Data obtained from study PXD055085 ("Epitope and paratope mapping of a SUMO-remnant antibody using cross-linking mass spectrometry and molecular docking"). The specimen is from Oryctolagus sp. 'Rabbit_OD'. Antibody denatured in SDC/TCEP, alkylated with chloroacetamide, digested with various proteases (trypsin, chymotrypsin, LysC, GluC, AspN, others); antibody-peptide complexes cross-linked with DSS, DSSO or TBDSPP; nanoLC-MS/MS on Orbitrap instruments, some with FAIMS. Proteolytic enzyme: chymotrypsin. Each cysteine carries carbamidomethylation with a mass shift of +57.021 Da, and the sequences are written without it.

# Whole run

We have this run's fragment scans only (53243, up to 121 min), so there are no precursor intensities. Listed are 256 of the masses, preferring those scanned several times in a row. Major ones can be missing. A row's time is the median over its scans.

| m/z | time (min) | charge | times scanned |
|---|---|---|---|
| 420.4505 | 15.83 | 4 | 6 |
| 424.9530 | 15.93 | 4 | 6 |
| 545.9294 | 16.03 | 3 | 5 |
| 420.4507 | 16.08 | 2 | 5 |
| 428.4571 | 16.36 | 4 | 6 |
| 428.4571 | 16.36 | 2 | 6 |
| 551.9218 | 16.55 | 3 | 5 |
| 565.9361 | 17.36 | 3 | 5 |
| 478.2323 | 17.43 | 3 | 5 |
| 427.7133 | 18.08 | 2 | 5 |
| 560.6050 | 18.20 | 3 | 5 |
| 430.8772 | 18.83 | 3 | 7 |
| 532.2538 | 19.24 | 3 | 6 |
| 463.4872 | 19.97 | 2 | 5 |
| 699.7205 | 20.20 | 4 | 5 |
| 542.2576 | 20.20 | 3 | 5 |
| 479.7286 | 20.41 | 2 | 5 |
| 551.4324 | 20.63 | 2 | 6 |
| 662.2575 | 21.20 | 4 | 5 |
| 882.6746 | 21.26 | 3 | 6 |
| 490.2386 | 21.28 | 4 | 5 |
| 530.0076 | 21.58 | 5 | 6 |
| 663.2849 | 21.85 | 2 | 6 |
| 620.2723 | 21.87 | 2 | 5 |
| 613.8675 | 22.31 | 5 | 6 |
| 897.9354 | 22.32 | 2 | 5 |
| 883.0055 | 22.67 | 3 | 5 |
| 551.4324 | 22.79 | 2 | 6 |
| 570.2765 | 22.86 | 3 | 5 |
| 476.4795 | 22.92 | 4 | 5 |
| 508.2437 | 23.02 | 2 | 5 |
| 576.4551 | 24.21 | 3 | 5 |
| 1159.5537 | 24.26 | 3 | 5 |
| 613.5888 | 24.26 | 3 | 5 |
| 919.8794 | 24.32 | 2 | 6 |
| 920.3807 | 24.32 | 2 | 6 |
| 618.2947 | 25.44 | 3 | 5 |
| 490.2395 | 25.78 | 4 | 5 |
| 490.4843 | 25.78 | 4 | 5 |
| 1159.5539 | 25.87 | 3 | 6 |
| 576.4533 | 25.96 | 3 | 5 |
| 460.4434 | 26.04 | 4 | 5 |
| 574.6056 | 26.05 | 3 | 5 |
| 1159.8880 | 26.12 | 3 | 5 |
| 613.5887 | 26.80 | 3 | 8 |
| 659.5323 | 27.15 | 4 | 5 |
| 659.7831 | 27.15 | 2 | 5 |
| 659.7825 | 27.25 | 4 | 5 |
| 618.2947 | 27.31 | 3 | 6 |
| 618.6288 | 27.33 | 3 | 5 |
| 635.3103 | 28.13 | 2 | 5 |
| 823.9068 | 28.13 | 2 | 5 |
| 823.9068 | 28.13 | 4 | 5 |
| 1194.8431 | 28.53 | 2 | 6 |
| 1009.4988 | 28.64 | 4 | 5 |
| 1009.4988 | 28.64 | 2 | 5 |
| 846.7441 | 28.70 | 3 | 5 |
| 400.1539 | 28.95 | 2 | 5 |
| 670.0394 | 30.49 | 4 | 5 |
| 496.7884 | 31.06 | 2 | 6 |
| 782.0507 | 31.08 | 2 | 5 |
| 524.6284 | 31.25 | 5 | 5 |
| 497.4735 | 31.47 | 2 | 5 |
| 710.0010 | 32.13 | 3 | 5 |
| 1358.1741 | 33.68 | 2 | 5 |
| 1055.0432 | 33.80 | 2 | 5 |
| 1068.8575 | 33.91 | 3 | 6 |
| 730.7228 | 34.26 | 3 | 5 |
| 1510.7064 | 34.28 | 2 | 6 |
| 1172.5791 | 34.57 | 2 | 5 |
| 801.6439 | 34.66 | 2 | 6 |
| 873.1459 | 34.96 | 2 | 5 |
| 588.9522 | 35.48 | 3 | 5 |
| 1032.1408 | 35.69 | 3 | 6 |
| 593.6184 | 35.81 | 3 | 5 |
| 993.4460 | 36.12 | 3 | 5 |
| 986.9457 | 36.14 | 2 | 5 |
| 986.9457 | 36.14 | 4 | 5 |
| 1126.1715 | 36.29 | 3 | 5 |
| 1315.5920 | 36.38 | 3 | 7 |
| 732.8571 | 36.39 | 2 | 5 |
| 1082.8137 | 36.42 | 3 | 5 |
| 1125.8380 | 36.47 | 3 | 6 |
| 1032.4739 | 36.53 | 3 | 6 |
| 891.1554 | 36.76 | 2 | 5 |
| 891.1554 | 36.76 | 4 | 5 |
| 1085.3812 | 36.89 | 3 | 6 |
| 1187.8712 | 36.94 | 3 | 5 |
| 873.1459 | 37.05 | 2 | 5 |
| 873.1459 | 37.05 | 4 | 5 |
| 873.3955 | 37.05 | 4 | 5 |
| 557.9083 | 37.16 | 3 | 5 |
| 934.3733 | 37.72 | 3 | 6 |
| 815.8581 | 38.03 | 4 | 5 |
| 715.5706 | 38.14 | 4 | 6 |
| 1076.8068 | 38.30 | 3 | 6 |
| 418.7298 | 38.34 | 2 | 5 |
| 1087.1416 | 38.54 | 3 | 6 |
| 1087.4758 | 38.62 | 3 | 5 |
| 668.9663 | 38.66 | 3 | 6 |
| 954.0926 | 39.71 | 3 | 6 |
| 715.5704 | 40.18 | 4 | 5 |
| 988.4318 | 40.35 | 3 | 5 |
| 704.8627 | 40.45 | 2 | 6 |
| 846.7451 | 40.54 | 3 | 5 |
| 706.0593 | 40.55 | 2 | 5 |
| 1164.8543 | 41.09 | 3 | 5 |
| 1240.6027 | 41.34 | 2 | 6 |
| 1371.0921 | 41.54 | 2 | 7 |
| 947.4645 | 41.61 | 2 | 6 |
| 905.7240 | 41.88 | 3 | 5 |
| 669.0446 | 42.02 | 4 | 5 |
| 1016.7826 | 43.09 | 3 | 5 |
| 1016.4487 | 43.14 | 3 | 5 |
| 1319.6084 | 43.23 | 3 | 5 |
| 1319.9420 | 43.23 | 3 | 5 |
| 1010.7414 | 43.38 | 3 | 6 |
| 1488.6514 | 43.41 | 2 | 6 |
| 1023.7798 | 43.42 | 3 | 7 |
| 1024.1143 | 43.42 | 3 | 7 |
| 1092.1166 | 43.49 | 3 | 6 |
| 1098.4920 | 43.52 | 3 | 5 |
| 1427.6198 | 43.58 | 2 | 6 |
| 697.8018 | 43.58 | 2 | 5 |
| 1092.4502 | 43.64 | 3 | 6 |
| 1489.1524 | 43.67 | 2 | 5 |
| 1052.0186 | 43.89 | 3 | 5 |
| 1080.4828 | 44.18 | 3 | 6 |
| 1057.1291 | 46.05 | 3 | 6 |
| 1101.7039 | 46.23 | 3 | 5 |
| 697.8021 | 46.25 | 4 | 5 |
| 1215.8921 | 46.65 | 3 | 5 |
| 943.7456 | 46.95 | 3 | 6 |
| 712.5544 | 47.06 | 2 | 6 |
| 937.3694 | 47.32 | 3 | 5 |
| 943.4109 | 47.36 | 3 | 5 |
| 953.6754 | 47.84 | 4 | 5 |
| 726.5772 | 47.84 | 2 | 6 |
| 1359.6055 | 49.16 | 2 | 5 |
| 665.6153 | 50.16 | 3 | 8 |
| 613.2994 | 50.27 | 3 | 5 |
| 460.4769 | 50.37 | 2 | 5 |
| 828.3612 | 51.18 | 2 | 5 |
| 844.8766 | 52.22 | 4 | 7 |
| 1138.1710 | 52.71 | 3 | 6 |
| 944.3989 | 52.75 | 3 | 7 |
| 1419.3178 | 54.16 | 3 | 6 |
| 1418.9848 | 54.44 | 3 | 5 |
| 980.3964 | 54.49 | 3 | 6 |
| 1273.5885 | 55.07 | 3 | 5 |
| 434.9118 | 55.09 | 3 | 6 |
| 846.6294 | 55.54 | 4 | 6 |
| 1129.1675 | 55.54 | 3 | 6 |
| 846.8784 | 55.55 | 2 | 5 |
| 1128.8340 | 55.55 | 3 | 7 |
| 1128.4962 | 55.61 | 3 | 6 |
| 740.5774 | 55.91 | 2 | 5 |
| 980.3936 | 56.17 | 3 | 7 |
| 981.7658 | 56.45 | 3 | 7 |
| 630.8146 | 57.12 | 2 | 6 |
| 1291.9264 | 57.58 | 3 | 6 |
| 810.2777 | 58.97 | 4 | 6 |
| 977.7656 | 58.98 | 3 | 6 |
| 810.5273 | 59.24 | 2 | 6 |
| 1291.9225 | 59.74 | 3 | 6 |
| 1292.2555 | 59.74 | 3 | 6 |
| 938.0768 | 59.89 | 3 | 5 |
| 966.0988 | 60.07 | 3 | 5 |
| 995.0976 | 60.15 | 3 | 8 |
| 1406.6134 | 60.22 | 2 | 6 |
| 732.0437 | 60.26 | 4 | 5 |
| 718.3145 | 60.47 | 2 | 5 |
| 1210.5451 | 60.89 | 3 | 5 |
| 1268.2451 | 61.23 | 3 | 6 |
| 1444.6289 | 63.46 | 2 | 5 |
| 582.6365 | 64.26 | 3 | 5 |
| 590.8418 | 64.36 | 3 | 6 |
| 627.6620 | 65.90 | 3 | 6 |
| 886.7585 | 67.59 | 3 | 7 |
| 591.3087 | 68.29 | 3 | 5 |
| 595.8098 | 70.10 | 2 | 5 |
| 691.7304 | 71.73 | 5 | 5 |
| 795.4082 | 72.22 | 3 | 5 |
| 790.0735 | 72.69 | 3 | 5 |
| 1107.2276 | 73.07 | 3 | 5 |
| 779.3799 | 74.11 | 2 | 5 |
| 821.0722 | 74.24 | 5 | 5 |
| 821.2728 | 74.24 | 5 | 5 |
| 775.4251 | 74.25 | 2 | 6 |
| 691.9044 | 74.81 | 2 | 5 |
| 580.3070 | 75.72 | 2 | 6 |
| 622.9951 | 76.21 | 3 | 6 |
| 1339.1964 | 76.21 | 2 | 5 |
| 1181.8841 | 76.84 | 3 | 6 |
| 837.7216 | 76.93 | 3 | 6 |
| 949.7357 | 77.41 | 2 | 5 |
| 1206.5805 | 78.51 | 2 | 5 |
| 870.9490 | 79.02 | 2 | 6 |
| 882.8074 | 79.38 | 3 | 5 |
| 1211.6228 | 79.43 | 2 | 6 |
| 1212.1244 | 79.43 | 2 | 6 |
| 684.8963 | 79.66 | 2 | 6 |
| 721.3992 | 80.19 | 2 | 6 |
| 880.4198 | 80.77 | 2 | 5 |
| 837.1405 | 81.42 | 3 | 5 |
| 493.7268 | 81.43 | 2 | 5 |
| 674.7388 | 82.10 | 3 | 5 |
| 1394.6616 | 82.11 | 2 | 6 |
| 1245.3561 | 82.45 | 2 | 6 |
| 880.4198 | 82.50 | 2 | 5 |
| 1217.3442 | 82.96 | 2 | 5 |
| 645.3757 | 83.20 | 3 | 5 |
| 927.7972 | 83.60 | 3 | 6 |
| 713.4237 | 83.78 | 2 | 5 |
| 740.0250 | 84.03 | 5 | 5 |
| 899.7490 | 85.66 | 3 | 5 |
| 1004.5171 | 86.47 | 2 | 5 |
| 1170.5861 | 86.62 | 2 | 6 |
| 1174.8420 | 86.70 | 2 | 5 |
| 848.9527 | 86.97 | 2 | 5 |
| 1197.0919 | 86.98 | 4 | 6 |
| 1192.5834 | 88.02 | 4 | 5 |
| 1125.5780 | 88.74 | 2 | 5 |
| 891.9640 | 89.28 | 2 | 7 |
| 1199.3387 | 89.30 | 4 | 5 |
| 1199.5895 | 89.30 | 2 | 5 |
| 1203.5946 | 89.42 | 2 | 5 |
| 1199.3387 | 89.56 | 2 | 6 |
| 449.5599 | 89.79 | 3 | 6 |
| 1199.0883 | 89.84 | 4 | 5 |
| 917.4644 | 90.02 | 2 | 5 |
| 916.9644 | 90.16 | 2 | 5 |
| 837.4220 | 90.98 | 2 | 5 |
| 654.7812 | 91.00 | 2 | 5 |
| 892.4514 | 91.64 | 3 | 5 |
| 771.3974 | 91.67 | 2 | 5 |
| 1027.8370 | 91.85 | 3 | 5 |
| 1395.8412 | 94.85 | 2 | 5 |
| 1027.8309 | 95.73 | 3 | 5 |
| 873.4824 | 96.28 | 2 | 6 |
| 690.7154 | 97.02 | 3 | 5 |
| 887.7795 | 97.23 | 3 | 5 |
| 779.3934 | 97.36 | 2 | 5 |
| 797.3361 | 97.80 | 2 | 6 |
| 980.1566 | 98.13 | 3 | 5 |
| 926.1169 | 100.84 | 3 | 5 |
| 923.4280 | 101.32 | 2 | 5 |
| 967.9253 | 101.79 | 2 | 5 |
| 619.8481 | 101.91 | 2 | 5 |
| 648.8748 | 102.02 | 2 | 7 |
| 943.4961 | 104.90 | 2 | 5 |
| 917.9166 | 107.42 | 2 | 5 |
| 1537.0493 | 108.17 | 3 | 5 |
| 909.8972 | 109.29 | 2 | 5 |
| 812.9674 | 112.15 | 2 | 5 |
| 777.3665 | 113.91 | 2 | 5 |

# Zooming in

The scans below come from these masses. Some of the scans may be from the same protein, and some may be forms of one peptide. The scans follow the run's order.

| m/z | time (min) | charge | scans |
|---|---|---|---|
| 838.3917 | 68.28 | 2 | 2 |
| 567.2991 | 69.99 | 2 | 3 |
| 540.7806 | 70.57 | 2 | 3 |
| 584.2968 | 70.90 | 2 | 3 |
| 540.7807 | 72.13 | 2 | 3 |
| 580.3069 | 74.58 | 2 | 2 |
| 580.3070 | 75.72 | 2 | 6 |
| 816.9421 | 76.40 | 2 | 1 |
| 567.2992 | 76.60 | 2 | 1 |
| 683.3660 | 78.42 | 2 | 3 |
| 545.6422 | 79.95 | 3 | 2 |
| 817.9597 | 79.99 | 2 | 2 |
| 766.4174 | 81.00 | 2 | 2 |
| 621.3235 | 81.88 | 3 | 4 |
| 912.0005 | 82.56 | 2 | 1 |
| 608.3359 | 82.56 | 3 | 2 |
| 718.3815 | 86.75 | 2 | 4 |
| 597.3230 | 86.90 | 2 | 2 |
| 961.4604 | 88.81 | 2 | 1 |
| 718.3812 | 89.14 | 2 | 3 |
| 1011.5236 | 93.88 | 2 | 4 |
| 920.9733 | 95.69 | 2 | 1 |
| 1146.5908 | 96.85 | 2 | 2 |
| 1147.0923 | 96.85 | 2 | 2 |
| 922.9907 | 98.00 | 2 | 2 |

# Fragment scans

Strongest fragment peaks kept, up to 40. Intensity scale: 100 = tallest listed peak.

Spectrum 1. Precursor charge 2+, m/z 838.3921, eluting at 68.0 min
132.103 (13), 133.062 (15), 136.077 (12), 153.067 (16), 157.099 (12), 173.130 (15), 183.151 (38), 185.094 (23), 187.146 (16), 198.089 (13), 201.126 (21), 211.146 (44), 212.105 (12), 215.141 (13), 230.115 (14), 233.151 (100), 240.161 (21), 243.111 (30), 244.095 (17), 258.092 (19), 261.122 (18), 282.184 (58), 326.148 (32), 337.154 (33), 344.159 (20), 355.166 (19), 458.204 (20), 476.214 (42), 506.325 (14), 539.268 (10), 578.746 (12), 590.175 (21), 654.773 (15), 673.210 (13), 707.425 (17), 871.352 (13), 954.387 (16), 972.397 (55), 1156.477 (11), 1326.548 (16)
Identified fragments: y1 132.10, y2 233.15, b2 211.15, b3 282.18, b5 539.27, b8 871.35, b9 972.40, b11 1156.48, y2-H2O 215.14, b9-H2O 954.39, b13-H2O 1326.55, a2 183.15, internal PS-CO 157.10, internal TV-CO 173.13, internal PS 185.09, internal TV 201.13, internal PC 258.09, internal PCCGD 590.18
ID: PLAPCCGDTPSSTVTL
Confidence: almost certain, 99%

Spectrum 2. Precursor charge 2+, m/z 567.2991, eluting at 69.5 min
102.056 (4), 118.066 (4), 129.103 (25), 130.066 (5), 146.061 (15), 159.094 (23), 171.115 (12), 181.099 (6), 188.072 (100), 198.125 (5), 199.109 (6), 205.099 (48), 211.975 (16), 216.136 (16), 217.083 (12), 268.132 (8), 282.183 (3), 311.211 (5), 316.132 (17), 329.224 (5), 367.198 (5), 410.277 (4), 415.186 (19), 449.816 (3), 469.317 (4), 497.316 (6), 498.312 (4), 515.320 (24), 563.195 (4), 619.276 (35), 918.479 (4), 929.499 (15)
Identified fragments: y1 205.10, y5 619.28, y8 918.48, b2 216.14, b3 329.22, b5 515.32, b9 929.50, y2-H2O 316.13, b2-H2O 198.13, b2-NH3 199.11, b3-H2O 311.21, b5-H2O 497.32, internal SE 217.08, internal PTSE 415.19, imm. E 102.06, imm. W 159.09
ID: SKLSVPTSEW
Confidence: highly likely, 85%

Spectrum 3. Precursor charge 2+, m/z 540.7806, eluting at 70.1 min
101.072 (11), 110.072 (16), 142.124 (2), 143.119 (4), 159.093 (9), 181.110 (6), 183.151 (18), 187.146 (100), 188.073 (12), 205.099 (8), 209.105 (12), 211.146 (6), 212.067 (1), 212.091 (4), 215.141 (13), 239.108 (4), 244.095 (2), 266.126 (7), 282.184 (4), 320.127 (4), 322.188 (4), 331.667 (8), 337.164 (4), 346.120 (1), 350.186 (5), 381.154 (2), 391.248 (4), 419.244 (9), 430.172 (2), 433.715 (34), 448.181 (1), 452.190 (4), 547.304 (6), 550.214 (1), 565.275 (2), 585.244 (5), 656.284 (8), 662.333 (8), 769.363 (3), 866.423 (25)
Identified fragments: y1 205.10, y2 320.13, y4 585.24, y5 656.28, y6 769.36, y7 866.42, y7++ 433.72, b2 215.14, y3-H2O 430.17, a2 187.15, internal AH-CO 181.11, internal LP-CO 183.15, internal AH 209.11, internal LP 211.15, internal QD 244.10, internal HQ 266.13, internal PIA 282.18, internal IAH 322.19, internal AHQ 337.16, internal HQD 381.15, internal PIAH 419.24, internal AHQD 452.19, internal PIAHQ 547.30, internal PIAHQD 662.33, imm. Q 101.07, imm. H 110.07, imm. W 159.09
ID: TLPIAHQDW
Confidence: almost certain, 99%

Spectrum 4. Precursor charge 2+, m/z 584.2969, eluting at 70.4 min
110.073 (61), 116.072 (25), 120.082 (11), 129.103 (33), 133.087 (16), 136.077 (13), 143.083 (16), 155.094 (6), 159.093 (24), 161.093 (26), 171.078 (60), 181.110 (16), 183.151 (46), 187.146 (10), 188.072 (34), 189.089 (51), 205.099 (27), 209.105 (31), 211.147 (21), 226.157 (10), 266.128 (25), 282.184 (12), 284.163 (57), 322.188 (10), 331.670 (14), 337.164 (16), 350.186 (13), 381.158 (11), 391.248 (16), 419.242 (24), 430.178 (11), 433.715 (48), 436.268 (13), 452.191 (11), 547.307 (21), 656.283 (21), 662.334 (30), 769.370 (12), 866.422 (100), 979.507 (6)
Compared with scan 3, this peptide measures about 87.03 Da heavier. Shared peaks include scan 3's y1, y5, y6, y7 and y7++.
Identified fragments: y1 205.10, y5 656.28, y6 769.37, y7 866.42, y7++ 433.72, y8 979.51, b2 189.09, y3-H2O 430.18, b2-H2O 171.08, b3-H2O 284.16, a2 161.09, internal AH-CO 181.11, internal LP-CO 183.15, internal AH 209.11, internal LP 211.15, internal HQ 266.13, internal PIA 282.18, internal IAH 322.19, internal AHQ 337.16, internal HQD 381.16, internal PIAH 419.24, internal AHQD 452.19, internal PIAHQD 662.33, imm. H 110.07, imm. W 159.09
ID: STLPIAHQDW
Confidence: almost certain, 99%

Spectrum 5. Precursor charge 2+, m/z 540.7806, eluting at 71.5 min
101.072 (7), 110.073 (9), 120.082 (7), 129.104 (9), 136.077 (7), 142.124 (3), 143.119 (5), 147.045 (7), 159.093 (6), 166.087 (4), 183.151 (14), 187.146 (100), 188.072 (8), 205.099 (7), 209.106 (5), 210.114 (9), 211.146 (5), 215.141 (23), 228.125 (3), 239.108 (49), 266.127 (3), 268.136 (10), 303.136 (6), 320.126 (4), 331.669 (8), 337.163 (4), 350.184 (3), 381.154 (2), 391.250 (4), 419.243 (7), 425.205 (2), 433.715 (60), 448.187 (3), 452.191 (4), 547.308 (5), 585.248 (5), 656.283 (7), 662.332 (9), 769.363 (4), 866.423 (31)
Same precursor as scan 3. The peaks in common include scan 3's b2, y1, y2, y4, y5, y6, y7 and y7++.
Identified fragments: y1 205.10, y2 320.13, y3 448.19, y4 585.25, y5 656.28, y6 769.36, y7 866.42, y7++ 433.72, b2 215.14, y7-NH3++ 425.21, a2 187.15, internal LP-CO 183.15, internal AH 209.11, internal LP 211.15, internal HQ 266.13, internal AHQ 337.16, internal HQD 381.15, internal PIAH 419.24, internal AHQD 452.19, internal PIAHQD 662.33, imm. Q 101.07, imm. H 110.07, imm. W 159.09
ID: TLPIAHQDW
Confidence: almost certain, 99%

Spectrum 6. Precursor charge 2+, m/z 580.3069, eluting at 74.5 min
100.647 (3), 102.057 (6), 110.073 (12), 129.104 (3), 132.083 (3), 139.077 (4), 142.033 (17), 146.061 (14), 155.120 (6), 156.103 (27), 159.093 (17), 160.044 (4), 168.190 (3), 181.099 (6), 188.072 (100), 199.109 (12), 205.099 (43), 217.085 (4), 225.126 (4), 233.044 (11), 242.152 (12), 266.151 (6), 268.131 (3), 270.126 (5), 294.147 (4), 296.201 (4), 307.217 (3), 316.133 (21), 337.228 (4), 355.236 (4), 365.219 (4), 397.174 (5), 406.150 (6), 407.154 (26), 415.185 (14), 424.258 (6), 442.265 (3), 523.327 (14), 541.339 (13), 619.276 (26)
Against scan 2, this peptide measures about 26.02 Da heavier. The peaks in common include scan 2's y1 and y5. Moved by the same mass: that scan's b2 to 242.15, b3 to 355.24, b5 to 541.34.
Identified fragments: y1 205.10, y5 619.28, b2 242.15, b3 355.24, b4 442.27, b5 541.34, y2-H2O 316.13, b2-NH3 225.13, b3-H2O 337.23, b4-H2O 424.26, b5-H2O 523.33, internal PTSE 415.19, imm. E 102.06, imm. W 159.09
ID: (+26)-SKLSVPTSEW
Confidence: highly likely, 90%

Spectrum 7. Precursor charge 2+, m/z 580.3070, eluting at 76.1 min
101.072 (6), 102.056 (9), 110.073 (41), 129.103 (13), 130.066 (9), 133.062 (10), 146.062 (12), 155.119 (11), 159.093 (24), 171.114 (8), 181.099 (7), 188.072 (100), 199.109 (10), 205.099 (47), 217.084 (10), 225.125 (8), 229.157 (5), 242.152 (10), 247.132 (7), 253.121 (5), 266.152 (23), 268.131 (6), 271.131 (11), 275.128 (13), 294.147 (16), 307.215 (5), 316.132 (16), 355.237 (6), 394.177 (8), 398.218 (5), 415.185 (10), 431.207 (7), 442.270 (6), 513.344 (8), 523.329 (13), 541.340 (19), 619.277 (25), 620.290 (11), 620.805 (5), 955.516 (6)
Same precursor as scan 6, but 2 min later. Shared peaks include that scan's b2, b3, b4, b5, y1 and y5.
Identified fragments: y1 205.10, y5 619.28, b2 242.15, b3 355.24, b4 442.27, b5 541.34, b9 955.52, y2-H2O 316.13, b2-NH3 225.13, b5-H2O 523.33, a5 513.34, internal PTSE 415.19, imm. E 102.06, imm. W 159.09
ID: (+26)-SKLSVPTSEW
Confidence: highly likely, 90%

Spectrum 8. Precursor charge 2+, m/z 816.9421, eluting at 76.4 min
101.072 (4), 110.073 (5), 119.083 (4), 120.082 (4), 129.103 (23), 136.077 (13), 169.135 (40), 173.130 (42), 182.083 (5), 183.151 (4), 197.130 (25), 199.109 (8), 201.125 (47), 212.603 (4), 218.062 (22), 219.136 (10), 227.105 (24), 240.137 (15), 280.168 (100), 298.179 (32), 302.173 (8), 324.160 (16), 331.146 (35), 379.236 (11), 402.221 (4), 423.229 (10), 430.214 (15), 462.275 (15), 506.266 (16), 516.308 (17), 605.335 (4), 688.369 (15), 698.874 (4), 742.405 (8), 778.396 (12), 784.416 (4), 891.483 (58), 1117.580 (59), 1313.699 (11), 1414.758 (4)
Identified fragments: y2 219.14, y5 516.31, y7 742.41, b2 218.06, b3 331.15, b4 430.21, b7 778.40, b8 891.48, b10 1117.58, b12 1313.70, b13 1414.76, y2-H2O 201.13, y3-H2O 302.17, b13-H2O++ 698.87, a4 402.22, internal PV-CO 169.14, internal PV 197.13, internal PE-CO 199.11, internal PE 227.11, internal PVT-H2O 280.17, internal PVT 298.18, internal PEP 324.16, internal PEPV 423.23, internal KGYL 462.28, imm. Y 136.08
ID: GCLVKGYLPEPVTVT
Confidence: almost certain, 99%

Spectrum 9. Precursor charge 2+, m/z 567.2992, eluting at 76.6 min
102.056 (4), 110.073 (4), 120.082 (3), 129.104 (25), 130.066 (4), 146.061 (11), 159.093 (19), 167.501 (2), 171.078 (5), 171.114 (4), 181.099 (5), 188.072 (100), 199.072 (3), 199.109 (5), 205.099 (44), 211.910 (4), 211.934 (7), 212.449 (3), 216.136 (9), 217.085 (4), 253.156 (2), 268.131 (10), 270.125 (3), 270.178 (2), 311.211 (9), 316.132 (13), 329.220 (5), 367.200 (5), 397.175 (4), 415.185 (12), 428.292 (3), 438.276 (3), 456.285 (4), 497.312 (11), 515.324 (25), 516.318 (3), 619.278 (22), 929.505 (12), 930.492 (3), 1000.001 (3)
The same precursor as scan 2, but 7 min later. Recurring here: scan 2's b2, b3, b5, b9, y1 and y5.
Identified fragments: y1 205.10, y5 619.28, b2 216.14, b3 329.22, b5 515.32, b9 929.51, y2-H2O 316.13, b2-NH3 199.11, b3-H2O 311.21, b5-H2O 497.31, internal SE-H2O 199.07, internal SE 217.09, internal PTSE 415.19, internal KLSV 428.29, imm. E 102.06, imm. W 159.09
ID: SKLSVPTSEW
Confidence: highly likely, 85%

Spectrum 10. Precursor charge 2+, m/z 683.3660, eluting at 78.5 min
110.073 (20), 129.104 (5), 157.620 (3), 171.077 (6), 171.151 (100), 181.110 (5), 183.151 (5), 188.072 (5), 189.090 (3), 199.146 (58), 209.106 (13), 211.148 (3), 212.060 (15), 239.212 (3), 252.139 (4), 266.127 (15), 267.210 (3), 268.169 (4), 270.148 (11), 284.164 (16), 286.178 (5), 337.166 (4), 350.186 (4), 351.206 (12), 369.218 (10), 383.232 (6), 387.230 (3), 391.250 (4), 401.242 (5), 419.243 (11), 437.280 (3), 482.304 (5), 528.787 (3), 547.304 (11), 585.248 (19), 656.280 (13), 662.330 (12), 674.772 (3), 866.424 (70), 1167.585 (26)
Relative to scan 4, this peptide measures about 198.14 Da heavier. The peaks in common include that scan's y5 and y7. Shifted by that mass: that scan's b2 to 387.23 (b4 here).
Identified fragments: y4 585.25, y5 656.28, y7 866.42, y10 1167.59, b2 199.15, b3 286.18, b4 387.23, b3-H2O 268.17, b4-H2O 369.22, b5-H2O 482.30, a2 171.15, internal ST-H2O 171.08, internal AH-CO 181.11, internal LP-CO 183.15, internal ST 189.09, internal AH 209.11, internal LP 211.15, internal HQ 266.13, internal AHQ 337.17, internal VSTL 401.24, internal PIAH 419.24, internal PIAHQ 547.30, internal PIAHQD 662.33, imm. H 110.07
ID: VVSTLPIAHQDW
Confidence: almost certain, 99%

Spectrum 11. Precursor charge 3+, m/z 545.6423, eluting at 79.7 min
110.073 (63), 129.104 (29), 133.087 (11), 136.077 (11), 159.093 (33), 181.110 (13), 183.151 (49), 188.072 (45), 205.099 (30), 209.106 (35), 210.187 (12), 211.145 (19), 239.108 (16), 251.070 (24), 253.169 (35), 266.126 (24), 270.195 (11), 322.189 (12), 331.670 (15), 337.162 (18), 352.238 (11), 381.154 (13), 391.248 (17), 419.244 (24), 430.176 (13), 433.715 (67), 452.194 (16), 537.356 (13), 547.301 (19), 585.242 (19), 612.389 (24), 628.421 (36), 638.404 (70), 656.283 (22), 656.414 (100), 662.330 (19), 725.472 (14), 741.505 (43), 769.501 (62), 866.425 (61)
Relative to scan 10, the neutral mass is about 269.19 Da heavier. Recurring here: that scan's y4, y5 and y7. Moved by the same mass: scan 10's b4 to 656.41 (b6 here).
Identified fragments: y1 205.10, y4 585.24, y5 656.28, y7 866.43, y7++ 433.72, b2 270.20, b6 656.41, b7 769.50, y3-H2O 430.18, b2-NH3 253.17, b3-NH3 352.24, b5-H2O 537.36, b6-H2O 638.40, a6 628.42, a7 741.51, internal AH-CO 181.11, internal LP-CO 183.15, internal AH 209.11, internal LP 211.15, internal HQ 266.13, internal IAH 322.19, internal AHQ 337.16, internal HQD 381.15, internal PIAH 419.24, internal AHQD 452.19, internal PIAHQ 547.30, internal PIAHQD 662.33, imm. H 110.07, imm. W 159.09
ID: IRVVSTLPIAHQDW
Confidence: highly likely, 90%

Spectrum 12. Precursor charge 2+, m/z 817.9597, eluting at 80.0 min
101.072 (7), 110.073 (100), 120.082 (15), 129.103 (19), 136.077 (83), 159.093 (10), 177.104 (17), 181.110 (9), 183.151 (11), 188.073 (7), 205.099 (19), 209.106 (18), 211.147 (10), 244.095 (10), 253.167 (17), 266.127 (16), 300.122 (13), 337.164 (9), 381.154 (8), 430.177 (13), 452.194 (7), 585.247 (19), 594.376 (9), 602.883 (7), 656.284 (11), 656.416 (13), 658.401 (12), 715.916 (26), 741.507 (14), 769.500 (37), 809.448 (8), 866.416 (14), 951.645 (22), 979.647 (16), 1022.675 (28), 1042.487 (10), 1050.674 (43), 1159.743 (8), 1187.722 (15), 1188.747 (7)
The same neutral mass as scan 11, at another charge and at about the same time. Recurring here: that scan's b6, b7, y1, y4, y5 and y7.
Identified fragments: y1 205.10, y4 585.25, y5 656.28, y7 866.42, b6 656.42, b7 769.50, b9 979.65, b10 1050.67, b11++ 594.38, b12++ 658.40, b13++ 715.92, y3-H2O 430.18, b2-NH3 253.17, a7 741.51, a9 951.65, a10 1022.68, prec-NH3++ 809.45, internal AH-CO 181.11, internal LP-CO 183.15, internal AH 209.11, internal LP 211.15, internal QD 244.10, internal HQ 266.13, internal AHQ 337.16, internal HQD 381.15, internal AHQD 452.19, imm. Q 101.07, imm. H 110.07, imm. W 159.09
ID: IRVVSTLPIAHQDW
Confidence: almost certain, 99%

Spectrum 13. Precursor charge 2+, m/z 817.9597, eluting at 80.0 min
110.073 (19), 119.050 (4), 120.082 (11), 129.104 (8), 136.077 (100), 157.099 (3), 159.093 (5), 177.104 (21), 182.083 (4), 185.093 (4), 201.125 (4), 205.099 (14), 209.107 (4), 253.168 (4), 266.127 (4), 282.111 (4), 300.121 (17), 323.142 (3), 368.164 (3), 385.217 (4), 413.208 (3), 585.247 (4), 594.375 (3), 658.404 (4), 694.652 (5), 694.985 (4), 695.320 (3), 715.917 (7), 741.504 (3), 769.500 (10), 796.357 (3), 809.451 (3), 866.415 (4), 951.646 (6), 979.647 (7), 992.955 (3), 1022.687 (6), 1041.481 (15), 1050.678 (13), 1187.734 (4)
The same precursor as scan 12 and at about the same time. The peaks in common include that scan's b9, b10, b11++, b12++, b13++, y1, y4 and y7.
Identified fragments: y1 205.10, y4 585.25, y7 866.42, b7 769.50, b9 979.65, b10 1050.68, b11 1187.73, b11++ 594.38, b12++ 658.40, b13++ 715.92, b2-NH3 253.17, a7 741.50, a9 951.65, a10 1022.69, prec-NH3++ 809.45, imm. H 110.07, imm. W 159.09
ID: IRVVSTLPIAHQDW
Confidence: highly likely, 90%

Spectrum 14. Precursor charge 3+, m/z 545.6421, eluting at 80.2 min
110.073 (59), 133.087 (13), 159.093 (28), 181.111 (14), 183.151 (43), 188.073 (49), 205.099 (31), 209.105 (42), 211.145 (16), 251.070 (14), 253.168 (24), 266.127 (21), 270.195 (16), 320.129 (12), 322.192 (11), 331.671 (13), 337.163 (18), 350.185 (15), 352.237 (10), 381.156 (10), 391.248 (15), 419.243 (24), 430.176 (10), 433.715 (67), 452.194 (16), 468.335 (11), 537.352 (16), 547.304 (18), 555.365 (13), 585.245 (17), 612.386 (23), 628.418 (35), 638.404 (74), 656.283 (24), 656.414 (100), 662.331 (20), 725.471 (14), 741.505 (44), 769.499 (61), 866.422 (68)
The same neutral mass as scan 12, at another charge and at about the same time. Shared peaks include scan 12's b6, b7, y1, y4, y5 and y7.
Identified fragments: y1 205.10, y2 320.13, y4 585.25, y5 656.28, y7 866.42, y7++ 433.72, b2 270.20, b4 468.34, b5 555.37, b6 656.41, b7 769.50, y3-H2O 430.18, b2-NH3 253.17, b3-NH3 352.24, b5-H2O 537.35, b6-H2O 638.40, a6 628.42, a7 741.51, internal AH-CO 181.11, internal LP-CO 183.15, internal AH 209.11, internal LP 211.15, internal HQ 266.13, internal IAH 322.19, internal AHQ 337.16, internal HQD 381.16, internal PIAH 419.24, internal AHQD 452.19, internal PIAHQ 547.30, internal PIAHQD 662.33, imm. H 110.07, imm. W 159.09
ID: IRVVSTLPIAHQDW
Confidence: almost certain, 99%

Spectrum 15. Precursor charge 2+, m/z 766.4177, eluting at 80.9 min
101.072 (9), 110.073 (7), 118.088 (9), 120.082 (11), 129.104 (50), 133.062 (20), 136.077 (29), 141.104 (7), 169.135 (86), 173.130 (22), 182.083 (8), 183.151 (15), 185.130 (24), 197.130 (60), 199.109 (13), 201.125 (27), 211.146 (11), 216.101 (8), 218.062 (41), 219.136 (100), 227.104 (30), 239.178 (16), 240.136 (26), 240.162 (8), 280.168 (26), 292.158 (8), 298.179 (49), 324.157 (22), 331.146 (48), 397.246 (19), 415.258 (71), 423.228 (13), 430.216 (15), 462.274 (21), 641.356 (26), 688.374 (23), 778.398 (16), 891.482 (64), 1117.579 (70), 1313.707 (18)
Compared with scan 8, this peptide measures about 101.05 Da lighter. Recurring here: that scan's b2, b3, b4, b7, b8, b10 and b12. Shifted by that mass: that scan's y2 to 118.09 (y1 here), y5 to 415.26 (y4 here), y7 to 641.36 (y6 here).
Identified fragments: y1 118.09, y2 219.14, y4 415.26, y6 641.36, b2 218.06, b3 331.15, b4 430.22, b7 778.40, b8 891.48, b10 1117.58, b12 1313.71, y2-H2O 201.13, y4-H2O 397.25, internal PV-CO 169.14, internal LP-CO 183.15, internal PV 197.13, internal PE-CO 199.11, internal LP 211.15, internal PE 227.10, internal PVT-H2O 280.17, internal PVT 298.18, internal PEP 324.16, internal PEPV 423.23, internal KGYL 462.27, imm. Y 136.08
ID: GCLVKGYLPEPVTV
Confidence: almost certain, 99%

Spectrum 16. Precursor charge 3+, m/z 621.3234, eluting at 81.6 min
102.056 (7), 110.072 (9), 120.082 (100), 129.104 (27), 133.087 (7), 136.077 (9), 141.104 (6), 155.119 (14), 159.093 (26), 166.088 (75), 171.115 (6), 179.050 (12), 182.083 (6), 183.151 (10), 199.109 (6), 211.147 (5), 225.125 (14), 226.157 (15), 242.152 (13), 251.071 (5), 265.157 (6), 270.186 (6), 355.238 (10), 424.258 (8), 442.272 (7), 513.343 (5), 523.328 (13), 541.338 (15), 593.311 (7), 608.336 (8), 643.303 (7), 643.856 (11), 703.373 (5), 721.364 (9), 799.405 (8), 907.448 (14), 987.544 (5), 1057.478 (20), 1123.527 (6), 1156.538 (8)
Against scan 7, the neutral mass is about 702.35 Da heavier. The peaks in common include that scan's b2, b3, b4 and b5. Shifted by that mass: scan 7's y1 to 907.45 (y7 here).
Identified fragments: y1 166.09, y2 265.16, y5 593.31, y6 721.36, y7 907.45, y9 1123.53, b2 242.15, b3 355.24, b4 442.27, b5 541.34, b14++ 799.41, b2-NH3 225.13, b4-H2O 424.26, b5-H2O 523.33, a5 513.34, internal PT-CO 171.12, internal PT 199.11, imm. E 102.06, imm. F 120.08, imm. W 159.09
ID: (+26)-SKLSVPTSEWQRGDVF
Confidence: highly likely, 85%

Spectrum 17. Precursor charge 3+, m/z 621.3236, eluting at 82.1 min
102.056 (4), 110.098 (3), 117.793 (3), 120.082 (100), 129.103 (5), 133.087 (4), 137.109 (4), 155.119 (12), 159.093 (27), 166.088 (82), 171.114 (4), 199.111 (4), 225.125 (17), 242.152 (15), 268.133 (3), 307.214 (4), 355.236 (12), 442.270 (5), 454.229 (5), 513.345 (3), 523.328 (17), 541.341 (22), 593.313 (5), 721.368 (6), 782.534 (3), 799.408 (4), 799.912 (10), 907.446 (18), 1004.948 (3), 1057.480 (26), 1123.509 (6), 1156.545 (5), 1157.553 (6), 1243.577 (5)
Same precursor as scan 16. Shared peaks include that scan's b3, b4, b5, b14++, y1, y5, y6 and y7.
Identified fragments: y1 166.09, y5 593.31, y6 721.37, y7 907.45, y7++ 454.23, b2 242.15, b3 355.24, b4 442.27, b5 541.34, b14++ 799.41, b2-NH3 225.13, b5-H2O 523.33, a5 513.35, internal PT-CO 171.11, internal PT 199.11, imm. E 102.06, imm. F 120.08, imm. W 159.09
ID: (+26)-SKLSVPTSEWQRGDVF
Confidence: more likely than not, 75%

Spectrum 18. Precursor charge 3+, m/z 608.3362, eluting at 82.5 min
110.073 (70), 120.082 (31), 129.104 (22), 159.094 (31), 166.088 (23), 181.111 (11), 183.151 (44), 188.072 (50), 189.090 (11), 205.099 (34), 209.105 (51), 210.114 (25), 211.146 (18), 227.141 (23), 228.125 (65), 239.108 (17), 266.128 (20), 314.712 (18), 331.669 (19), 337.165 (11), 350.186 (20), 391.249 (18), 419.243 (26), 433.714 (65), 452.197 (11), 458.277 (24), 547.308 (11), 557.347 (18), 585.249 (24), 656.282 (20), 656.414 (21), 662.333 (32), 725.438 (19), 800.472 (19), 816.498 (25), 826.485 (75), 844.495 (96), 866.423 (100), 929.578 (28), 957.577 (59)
Compared with scan 11, this peptide measures about 188.08 Da heavier. Shared peaks include that scan's y1, y4, y5, y7 and y7++. Shifted by that mass: that scan's b2 to 458.28 (b4 here), b6 to 844.50 (b8 here), b7 to 957.58 (b9 here).
Identified fragments: y1 205.10, y4 585.25, y5 656.28, y7 866.42, y7++ 433.71, b2 189.09, b4 458.28, b5 557.35, b6 656.41, b8 844.50, b9 957.58, b7-H2O 725.44, b8-H2O 826.49, a8 816.50, internal AH-CO 181.11, internal LP-CO 183.15, internal AH 209.11, internal LP 211.15, internal HQ 266.13, internal AHQ 337.17, internal PIAH 419.24, internal PIAHQ 547.31, internal PIAHQD 662.33, imm. H 110.07, imm. W 159.09
ID: STIRVVSTLPIAHQDW
Confidence: almost certain, 99%

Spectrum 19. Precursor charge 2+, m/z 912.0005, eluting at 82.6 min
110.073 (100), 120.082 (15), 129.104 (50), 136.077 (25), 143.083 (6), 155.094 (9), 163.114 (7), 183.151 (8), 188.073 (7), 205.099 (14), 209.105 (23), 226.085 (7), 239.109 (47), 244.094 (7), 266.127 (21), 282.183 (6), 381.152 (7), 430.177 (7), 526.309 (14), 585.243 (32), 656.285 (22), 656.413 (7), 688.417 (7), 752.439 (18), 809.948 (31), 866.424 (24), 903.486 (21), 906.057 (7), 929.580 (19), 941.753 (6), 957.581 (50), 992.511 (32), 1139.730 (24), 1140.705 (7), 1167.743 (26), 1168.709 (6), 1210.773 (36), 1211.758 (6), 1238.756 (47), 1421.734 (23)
Same neutral mass as scan 18, in a different charge state and at about the same time. Shared peaks include scan 18's b6, b9, y1, y4, y5 and y7.
Identified fragments: y1 205.10, y4 585.24, y5 656.29, y7 866.42, b6 656.41, b9 957.58, b12 1238.76, b13++ 688.42, b14++ 752.44, b15++ 809.95, y3-H2O 430.18, a9 929.58, prec-NH3++ 903.49, internal AH 209.11, internal QD 244.09, internal HQ 266.13, internal PIA 282.18, internal HQD 381.15, imm. H 110.07
ID: STIRVVSTLPIAHQDW
Confidence: highly likely, 90%

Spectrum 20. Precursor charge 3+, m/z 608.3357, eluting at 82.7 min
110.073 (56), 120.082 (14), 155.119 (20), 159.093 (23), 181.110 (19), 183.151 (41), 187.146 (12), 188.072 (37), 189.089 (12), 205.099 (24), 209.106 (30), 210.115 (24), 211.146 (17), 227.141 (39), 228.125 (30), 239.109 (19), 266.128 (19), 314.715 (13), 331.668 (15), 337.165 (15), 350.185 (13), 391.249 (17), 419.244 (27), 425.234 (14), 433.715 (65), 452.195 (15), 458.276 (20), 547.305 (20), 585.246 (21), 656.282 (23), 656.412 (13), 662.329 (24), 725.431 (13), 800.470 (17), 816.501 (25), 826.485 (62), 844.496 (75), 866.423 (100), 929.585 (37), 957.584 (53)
The same neutral mass as scan 19, in a different charge state and at about the same time. Recurring here: scan 19's b6, b9, y1, y4, y5 and y7.
Identified fragments: y1 205.10, y4 585.25, y5 656.28, y7 866.42, y7++ 433.72, b2 189.09, b4 458.28, b6 656.41, b8 844.50, b9 957.58, b7-H2O 725.43, b8-H2O 826.49, a8 816.50, a9 929.59, internal AH-CO 181.11, internal LP-CO 183.15, internal AH 209.11, internal LP 211.15, internal HQ 266.13, internal AHQ 337.17, internal PIAH 419.24, internal AHQD 452.20, internal PIAHQ 547.31, internal PIAHQD 662.33, imm. H 110.07, imm. W 159.09
ID: STIRVVSTLPIAHQDW
Confidence: almost certain, 99%

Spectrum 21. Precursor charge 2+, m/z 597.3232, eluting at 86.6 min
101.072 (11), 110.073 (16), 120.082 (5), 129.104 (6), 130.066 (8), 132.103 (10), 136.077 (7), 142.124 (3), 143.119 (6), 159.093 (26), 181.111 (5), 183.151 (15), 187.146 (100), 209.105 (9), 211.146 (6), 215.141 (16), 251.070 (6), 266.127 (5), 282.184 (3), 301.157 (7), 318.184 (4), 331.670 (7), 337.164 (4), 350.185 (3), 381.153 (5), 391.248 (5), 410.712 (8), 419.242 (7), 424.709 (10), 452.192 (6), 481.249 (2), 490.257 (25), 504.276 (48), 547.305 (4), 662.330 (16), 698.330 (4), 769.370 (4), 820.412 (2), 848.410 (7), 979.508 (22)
Relative to scan 3, the neutral mass is about 113.09 Da heavier. The peaks in common include scan 3's b2. Moved by the same mass, divided by the ion's charge: that scan's y1 to 318.18 (y2 here), y4 to 698.33 (y5 here), y5 to 769.37 (y6 here), y7 to 979.51 (y8 here), y7++ to 490.26 (y8++ here).
Identified fragments: y1 132.10, y2 318.18, y5 698.33, y6 769.37, y8 979.51, y8++ 490.26, b2 215.14, y8-H2O++ 481.25, a2 187.15, internal AH-CO 181.11, internal LP-CO 183.15, internal AH 209.11, internal LP 211.15, internal HQ 266.13, internal PIA 282.18, internal AHQ 337.16, internal HQD 381.15, internal PIAH 419.24, internal AHQD 452.19, internal PIAHQ 547.31, internal PIAHQD 662.33, imm. Q 101.07, imm. H 110.07, imm. W 159.09
ID: TLPIAHQDWL
Confidence: almost certain, 99%

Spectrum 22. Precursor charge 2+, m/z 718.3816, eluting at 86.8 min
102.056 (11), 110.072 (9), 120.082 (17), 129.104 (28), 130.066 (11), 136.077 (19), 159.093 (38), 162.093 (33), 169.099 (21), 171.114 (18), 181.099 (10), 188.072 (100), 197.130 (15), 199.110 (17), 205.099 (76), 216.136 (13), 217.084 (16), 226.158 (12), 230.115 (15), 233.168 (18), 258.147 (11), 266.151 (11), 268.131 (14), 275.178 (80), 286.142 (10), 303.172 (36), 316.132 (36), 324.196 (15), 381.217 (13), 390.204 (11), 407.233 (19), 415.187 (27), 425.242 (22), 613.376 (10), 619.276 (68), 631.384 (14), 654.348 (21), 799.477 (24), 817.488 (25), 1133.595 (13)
Identified fragments: y1 205.10, y5 619.28, y10 1133.60, b2 303.17, b3 390.20, b5 631.38, b7 817.49, y2-H2O 316.13, b5-H2O 613.38, b7-H2O 799.48, a2 275.18, internal PT-CO 171.11, internal PT-H2O 181.10, internal VP 197.13, internal PT 199.11, internal SK 216.14, internal SE 217.08, internal PTS-H2O 268.13, internal PTS 286.14, internal PTSE 415.19, imm. E 102.06, imm. Y 136.08, imm. W 159.09
ID: (+26)-LYSKLSVPTSEW
Confidence: about even, 40%

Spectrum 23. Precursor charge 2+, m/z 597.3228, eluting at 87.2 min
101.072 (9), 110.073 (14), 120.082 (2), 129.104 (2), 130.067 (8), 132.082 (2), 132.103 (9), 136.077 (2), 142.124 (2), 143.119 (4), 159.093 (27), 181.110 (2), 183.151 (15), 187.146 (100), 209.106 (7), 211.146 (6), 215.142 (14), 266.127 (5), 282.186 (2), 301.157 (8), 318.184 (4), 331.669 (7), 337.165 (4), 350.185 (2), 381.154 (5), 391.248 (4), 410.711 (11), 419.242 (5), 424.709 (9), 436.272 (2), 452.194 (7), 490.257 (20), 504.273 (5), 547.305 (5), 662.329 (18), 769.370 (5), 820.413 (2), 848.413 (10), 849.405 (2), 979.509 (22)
Same precursor as scan 21. The peaks in common include scan 21's b2, y1, y2, y6, y8 and y8++.
Identified fragments: y1 132.10, y2 318.18, y6 769.37, y8 979.51, y8++ 490.26, b2 215.14, a2 187.15, internal AH-CO 181.11, internal LP-CO 183.15, internal AH 209.11, internal LP 211.15, internal HQ 266.13, internal PIA 282.19, internal AHQ 337.17, internal HQD 381.15, internal PIAH 419.24, internal AHQD 452.19, internal PIAHQ 547.31, internal PIAHQD 662.33, imm. Q 101.07, imm. H 110.07, imm. W 159.09
ID: TLPIAHQDWL
Confidence: more likely than not, 80%

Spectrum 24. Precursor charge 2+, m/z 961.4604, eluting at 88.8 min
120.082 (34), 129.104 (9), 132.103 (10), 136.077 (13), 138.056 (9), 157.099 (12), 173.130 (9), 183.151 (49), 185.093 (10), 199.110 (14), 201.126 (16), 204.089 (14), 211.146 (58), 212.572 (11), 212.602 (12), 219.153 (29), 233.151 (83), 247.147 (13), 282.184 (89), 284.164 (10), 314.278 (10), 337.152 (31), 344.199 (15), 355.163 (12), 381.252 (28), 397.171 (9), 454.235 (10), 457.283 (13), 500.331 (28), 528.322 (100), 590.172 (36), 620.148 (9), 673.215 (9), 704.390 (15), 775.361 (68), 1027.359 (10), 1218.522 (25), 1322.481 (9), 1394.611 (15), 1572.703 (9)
Against scan 1, the neutral mass is about 246.14 Da heavier. Recurring here: scan 1's y1 and y2. Moved by the same mass: scan 1's b2 to 457.28 (b4 here), b3 to 528.32 (b5 here), b9 to 1218.52 (b11 here).
Identified fragments: y1 132.10, y2 233.15, y7 704.39, y13 1394.61, b2 247.15, b3 344.20, b4 457.28, b5 528.32, b11 1218.52, b15-H2O 1572.70, a2 219.15, a5 500.33, internal PLA 282.18, internal PCCGD 590.17, imm. F 120.08
ID: VFPLAPCCGDTPSSTVTL
Confidence: highly likely, 90%

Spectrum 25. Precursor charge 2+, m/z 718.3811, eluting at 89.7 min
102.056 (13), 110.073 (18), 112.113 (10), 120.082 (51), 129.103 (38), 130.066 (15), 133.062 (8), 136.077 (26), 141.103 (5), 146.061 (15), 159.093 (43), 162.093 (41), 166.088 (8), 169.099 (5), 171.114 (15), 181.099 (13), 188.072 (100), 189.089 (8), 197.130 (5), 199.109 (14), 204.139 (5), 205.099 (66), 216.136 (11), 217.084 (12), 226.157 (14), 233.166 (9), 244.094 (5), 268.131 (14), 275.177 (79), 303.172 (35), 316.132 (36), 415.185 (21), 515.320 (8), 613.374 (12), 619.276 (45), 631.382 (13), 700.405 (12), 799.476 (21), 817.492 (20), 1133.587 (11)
Identified fragments: y1 205.10, y5 619.28, y10 1133.59, b2 303.17, b5 631.38, b7 817.49, y2-H2O 316.13, b5-H2O 613.37, b6-H2O 700.41, b7-H2O 799.48, a1 112.11, a2 275.18, internal PT-CO 171.11, internal PT-H2O 181.10, internal TS 189.09, internal VP 197.13, internal PT 199.11, internal SK 216.14, internal SE 217.08, internal PTSE 415.19, imm. E 102.06, imm. Y 136.08, imm. W 159.09
ID: (+26)-LYSKLSVPTSEW
Confidence: about even, 40%

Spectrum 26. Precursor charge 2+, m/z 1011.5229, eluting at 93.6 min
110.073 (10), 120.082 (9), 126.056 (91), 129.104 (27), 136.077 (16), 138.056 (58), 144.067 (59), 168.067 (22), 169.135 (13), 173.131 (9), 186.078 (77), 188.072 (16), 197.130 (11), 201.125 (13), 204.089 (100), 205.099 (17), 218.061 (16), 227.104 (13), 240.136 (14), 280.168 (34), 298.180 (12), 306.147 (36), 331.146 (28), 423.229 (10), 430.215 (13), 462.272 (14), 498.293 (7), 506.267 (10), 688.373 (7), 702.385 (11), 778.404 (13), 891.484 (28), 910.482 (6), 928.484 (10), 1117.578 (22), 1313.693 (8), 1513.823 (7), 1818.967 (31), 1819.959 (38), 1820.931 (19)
Identified fragments: y1 205.10, y2 306.15, y4 506.27, y6 702.39, y8 928.48, b2 218.06, b3 331.15, b4 430.22, b7 778.40, b8 891.48, b10 1117.58, b12 1313.69, b14 1513.82, y8-H2O 910.48, HexNAc fragment oxonium 138.06, HexNAc fragment oxonium 144.07, HexNAc-2H2O oxonium 168.07, HexNAc-H2O oxonium 186.08, HexNAc oxonium 204.09, Y0 1818.97, internal PV-CO 169.14, internal VT-CO 173.13, internal PV 197.13, internal VT 201.13, internal PE 227.10, internal PVT-H2O 280.17, internal PVT 298.18, internal PEPV 423.23, internal KGYL 462.27, internal PVTVT 498.29, imm. Y 136.08, Y0 M+1 1819.96
ID: GCLVKGYLPEPVTVTW + O-linked sugar of composition HexNAc1 (+203.079 Da) (site open)
Confidence: highly likely, 90%

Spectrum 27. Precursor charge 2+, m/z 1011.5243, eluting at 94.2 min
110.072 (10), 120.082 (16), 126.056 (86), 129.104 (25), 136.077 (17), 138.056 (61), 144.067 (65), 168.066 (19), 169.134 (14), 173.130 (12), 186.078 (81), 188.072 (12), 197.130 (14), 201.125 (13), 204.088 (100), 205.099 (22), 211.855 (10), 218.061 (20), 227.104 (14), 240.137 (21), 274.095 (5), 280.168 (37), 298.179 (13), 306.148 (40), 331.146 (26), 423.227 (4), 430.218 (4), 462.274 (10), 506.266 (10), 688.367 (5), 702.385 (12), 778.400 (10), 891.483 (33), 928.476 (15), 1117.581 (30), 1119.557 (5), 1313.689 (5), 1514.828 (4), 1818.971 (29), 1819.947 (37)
Identified fragments: y1 205.10, y2 306.15, y4 506.27, y6 702.39, y8 928.48, b2 218.06, b3 331.15, b4 430.22, b7 778.40, b8 891.48, b10 1117.58, b12 1313.69, HexNAc fragment oxonium 138.06, HexNAc fragment oxonium 144.07, HexNAc-2H2O oxonium 168.07, HexNAc-H2O oxonium 186.08, HexNAc oxonium 204.09, Y0 1818.97, internal PV-CO 169.13, internal VT-CO 173.13, internal PV 197.13, internal VT 201.13, internal PE 227.10, internal PVT-H2O 280.17, internal PVT 298.18, internal PEPV 423.23, internal KGYL 462.27, imm. Y 136.08
ID: GCLVKGYLPEPVTVTW plus O-linked sugar of composition HexNAc1 (+203.079 Da), site not determined
Confidence: highly likely, 90%

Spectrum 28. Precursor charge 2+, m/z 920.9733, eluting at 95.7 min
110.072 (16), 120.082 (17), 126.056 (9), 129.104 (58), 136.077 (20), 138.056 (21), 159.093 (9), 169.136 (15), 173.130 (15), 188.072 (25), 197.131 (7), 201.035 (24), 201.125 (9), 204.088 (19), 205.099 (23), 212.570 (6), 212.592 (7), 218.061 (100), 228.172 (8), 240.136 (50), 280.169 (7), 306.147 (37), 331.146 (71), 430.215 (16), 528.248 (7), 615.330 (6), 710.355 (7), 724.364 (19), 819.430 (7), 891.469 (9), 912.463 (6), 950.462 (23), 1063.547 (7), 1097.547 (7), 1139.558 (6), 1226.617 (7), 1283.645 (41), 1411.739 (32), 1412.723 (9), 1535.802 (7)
Against scan 8, the neutral mass is about 208.06 Da heavier. Recurring here: scan 8's b2, b3, b4 and b8. Moved by the same mass: scan 8's y7 to 950.46 (y8 here).
Identified fragments: y1 205.10, y2 306.15, y8 950.46, y9 1063.55, y10 1226.62, y11 1283.65, y12 1411.74, b2 218.06, b3 331.15, b4 430.22, b6 615.33, b8 891.47, b10 1139.56, b14 1535.80, b13-NH3++ 710.36, prec-NH3++ 912.46, internal PV-CO 169.14, internal VT-CO 173.13, internal PV 197.13, internal VT 201.13, internal VK 228.17, imm. Y 136.08, imm. W 159.09
ID: GCLVKGYLPEPVTVTW, carrying a sodium ion in place of a proton (+21.982 Da) at an undetermined site
Confidence: highly likely, 90%

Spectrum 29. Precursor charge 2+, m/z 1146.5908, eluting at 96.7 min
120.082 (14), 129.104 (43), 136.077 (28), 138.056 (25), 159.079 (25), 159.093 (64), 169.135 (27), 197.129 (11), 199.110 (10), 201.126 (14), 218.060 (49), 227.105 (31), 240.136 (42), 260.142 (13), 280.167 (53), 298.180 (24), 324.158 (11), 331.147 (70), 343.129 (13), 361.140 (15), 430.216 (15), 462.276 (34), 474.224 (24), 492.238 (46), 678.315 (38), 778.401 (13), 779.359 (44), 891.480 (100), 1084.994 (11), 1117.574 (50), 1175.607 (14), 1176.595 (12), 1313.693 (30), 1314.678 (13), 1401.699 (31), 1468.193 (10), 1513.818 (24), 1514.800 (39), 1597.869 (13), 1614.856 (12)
Compared with scan 8, this peptide measures about 659.30 Da heavier. The peaks in common include that scan's b2, b3, b4, b7, b8, b10 and b12. Moved by the same mass: scan 8's y5 to 1175.61 (y11 here), y7 to 1401.70 (y13 here).
Identified fragments: y5 492.24, y6 678.32, y7 779.36, y11 1175.61, y13 1401.70, y14 1514.80, b2 218.06, b3 331.15, b4 430.22, b7 778.40, b8 891.48, b10 1117.57, b12 1313.69, b14 1513.82, b15 1614.86, y5-H2O 474.22, b15-NH3 1597.87, internal GT 159.08, internal PV-CO 169.14, internal PV 197.13, internal PE-CO 199.11, internal VT 201.13, internal PE 227.11, internal PVT-H2O 280.17, internal PVT 298.18, internal PEP 324.16, internal N(deam)SGT 361.14, internal KGYL 462.28, imm. Y 136.08, imm. W 159.09
ID: GCLVKGYLPEPVTVTWN(deam)SGTL
Confidence: highly likely, 95%

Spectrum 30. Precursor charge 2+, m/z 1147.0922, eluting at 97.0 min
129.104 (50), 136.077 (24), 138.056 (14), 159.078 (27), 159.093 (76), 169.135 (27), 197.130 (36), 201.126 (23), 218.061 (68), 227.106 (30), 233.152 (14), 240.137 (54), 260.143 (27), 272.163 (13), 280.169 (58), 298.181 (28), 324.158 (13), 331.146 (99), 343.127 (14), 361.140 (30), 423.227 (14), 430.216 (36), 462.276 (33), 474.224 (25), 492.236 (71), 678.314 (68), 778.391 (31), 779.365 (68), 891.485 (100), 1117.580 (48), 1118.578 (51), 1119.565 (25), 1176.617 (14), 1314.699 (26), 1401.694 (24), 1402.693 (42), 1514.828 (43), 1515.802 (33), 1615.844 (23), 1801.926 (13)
Identified fragments: y2 233.15, y5 492.24, y6 678.31, y7 779.37, y13 1401.69, b2 218.06, b3 331.15, b4 430.22, b7 778.39, b8 891.49, b10 1117.58, y3-H2O 272.16, y5-H2O 474.22, internal GT 159.08, internal PV-CO 169.14, internal PV 197.13, internal VT 201.13, internal PE 227.11, internal PVT-H2O 280.17, internal PVT 298.18, internal PEP 324.16, internal N(deam)SGT 361.14, internal PEPV 423.23, internal KGYL 462.28, imm. Y 136.08, imm. W 159.09, b10 M+1 1118.58, y13 M+1 1402.69
ID: GCLVKGYLPEPVTVTWN(deam)SGTL picked at isotope +1
Confidence: highly likely, 90%

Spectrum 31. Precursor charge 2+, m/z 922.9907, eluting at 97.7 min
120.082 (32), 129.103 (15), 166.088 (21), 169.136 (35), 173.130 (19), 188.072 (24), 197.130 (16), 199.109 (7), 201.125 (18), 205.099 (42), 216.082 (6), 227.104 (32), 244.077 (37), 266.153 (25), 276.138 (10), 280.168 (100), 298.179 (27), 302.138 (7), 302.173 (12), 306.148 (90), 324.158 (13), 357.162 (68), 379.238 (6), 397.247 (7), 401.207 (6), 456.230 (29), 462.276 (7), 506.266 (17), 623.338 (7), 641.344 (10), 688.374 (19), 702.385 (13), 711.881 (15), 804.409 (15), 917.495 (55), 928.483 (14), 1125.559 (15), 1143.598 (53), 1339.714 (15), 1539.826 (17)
Relative to scan 28, the neutral mass is about 4.03 Da heavier. Shared peaks include scan 28's y1 and y2. Shifted by that mass: that scan's b10 to 1143.60, b14 to 1539.83.
Identified fragments: y1 205.10, y2 306.15, y4 506.27, y6 702.39, y8 928.48, b2 244.08, b3 357.16, b4 456.23, b6 641.34, b7 804.41, b8 917.50, b10 1143.60, b12 1339.71, b14 1539.83, b6-H2O 623.34, b13-H2O++ 711.88, a2 216.08, internal PV-CO 169.14, internal VT-CO 173.13, internal PV 197.13, internal PE-CO 199.11, internal VT 201.13, internal PE 227.10, internal PVT-H2O 280.17, internal PVT 298.18, internal TVT 302.17, internal PEP 324.16, internal PVTV 397.25, internal KGYL 462.28
ID: (+26)-GCLVKGYLPEPVTVTW
Confidence: highly likely, 90%

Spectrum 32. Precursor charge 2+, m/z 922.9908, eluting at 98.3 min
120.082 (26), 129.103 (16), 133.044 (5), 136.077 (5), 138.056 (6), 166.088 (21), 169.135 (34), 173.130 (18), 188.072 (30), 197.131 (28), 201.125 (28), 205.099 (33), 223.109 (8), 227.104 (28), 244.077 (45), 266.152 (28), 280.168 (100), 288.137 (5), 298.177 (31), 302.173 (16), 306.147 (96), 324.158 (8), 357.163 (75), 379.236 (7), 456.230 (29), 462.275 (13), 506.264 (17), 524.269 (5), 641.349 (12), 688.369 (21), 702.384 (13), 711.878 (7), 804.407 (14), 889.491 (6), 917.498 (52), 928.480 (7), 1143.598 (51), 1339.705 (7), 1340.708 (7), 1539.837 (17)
The same precursor as scan 31. Recurring here: scan 31's b10, b12, b14, y1, y2, y4, y6 and y8.
Identified fragments: y1 205.10, y2 306.15, y4 506.26, y6 702.38, y8 928.48, b2 244.08, b3 357.16, b4 456.23, b6 641.35, b7 804.41, b8 917.50, b10 1143.60, b12 1339.71, b14 1539.84, y2-H2O 288.14, b13-H2O++ 711.88, internal PV-CO 169.14, internal VT-CO 173.13, internal PV 197.13, internal VT 201.13, internal PE 227.10, internal PVT-H2O 280.17, internal PVT 298.18, internal TVT 302.17, internal PEP 324.16, internal KGYL 462.28, imm. C(cam) 133.04, imm. Y 136.08, b12 M+1 1340.71
ID: (+26)-GCLVKGYLPEPVTVTW
Confidence: highly likely, 90%

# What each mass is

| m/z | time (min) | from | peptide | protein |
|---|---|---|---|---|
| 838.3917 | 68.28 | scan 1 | PLAPCCGDTPSSTVTL | Ig gamma chain C region (P01870) |
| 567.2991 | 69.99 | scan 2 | SKLSVPTSEW | a variant or close relative of Ig gamma chain C region (P01870) |
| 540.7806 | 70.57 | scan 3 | TLPIAHQDW | a variant or close relative of Ig gamma chain C region (P01870) |
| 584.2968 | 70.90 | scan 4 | STLPIAHQDW | a variant or close relative of Ig gamma chain C region (P01870) |
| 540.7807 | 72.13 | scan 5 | TLPIAHQDW | a variant or close relative of Ig gamma chain C region (P01870) |
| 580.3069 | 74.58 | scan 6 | (+26)-SKLSVPTSEW | a variant or close relative of Ig gamma chain C region (P01870) |
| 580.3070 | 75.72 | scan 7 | (+26)-SKLSVPTSEW | a variant or close relative of Ig gamma chain C region (P01870) |
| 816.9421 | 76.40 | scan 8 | GCLVKGYLPEPVTVT | Ig gamma chain C region (P01870) |
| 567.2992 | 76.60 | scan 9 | SKLSVPTSEW | a variant or close relative of Ig gamma chain C region (P01870) |
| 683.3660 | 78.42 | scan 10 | VVSTLPIAHQDW | a variant or close relative of Ig gamma chain C region (P01870) |
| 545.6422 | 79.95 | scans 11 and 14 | IRVVSTLPIAHQDW | a variant or close relative of Ig gamma chain C region (P01870) |
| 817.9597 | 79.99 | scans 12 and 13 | IRVVSTLPIAHQDW | a variant or close relative of Ig gamma chain C region (P01870) |
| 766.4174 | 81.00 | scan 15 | GCLVKGYLPEPVTV | Ig gamma chain C region (P01870) |
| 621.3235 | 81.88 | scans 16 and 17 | (+26)-SKLSVPTSEWQRGDVF | a variant or close relative of Ig gamma chain C region (P01870) |
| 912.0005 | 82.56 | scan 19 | STIRVVSTLPIAHQDW | a variant or close relative of Ig gamma chain C region (P01870) |
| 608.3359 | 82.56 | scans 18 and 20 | STIRVVSTLPIAHQDW | a variant or close relative of Ig gamma chain C region (P01870) |
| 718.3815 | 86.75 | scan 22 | (+26)-LYSKLSVPTSEW (only a guess) | a variant or close relative of Ig gamma chain C region (P01870), if the peptide is right |
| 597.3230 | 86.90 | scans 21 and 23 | TLPIAHQDWL | a variant or close relative of Ig gamma chain C region (P01870) |
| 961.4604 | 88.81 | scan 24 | VFPLAPCCGDTPSSTVTL | Ig gamma chain C region (P01870) |
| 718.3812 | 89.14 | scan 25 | (+26)-LYSKLSVPTSEW (only a guess) | a variant or close relative of Ig gamma chain C region (P01870), if the peptide is right |
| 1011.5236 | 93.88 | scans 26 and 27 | GCLVKGYLPEPVTVTW plus O-linked sugar of composition HexNAc1 (+203.079 Da), site not determined | Ig gamma chain C region (P01870) |
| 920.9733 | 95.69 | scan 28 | GCLVKGYLPEPVTVTW + a sodium ion in place of a proton (+21.982 Da) (site open) | Ig gamma chain C region (P01870) |
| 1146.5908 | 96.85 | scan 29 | GCLVKGYLPEPVTVTWN(deam)SGTL | Ig gamma chain C region (P01870) |
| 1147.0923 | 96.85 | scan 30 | GCLVKGYLPEPVTVTWN(deam)SGTL picked at isotope +1 | Ig gamma chain C region (P01870) |
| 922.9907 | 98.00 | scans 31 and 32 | (+26)-GCLVKGYLPEPVTVTW | Ig gamma chain C region (P01870) |

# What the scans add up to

- Scans 1, 2, 3, 4, 5, 6, 7, 8, 9, 10, 11, 12, 13, 14, 15, 16, 18, 19, 20, 21, 24, 26, 27, 28, 29, 30, 31 and 32: 14 peptides of Ig gamma chain C region (P01870, Oryctolagus cuniculus) or of its close relatives. Scans 17, 22, 23 and 25 may belong here too.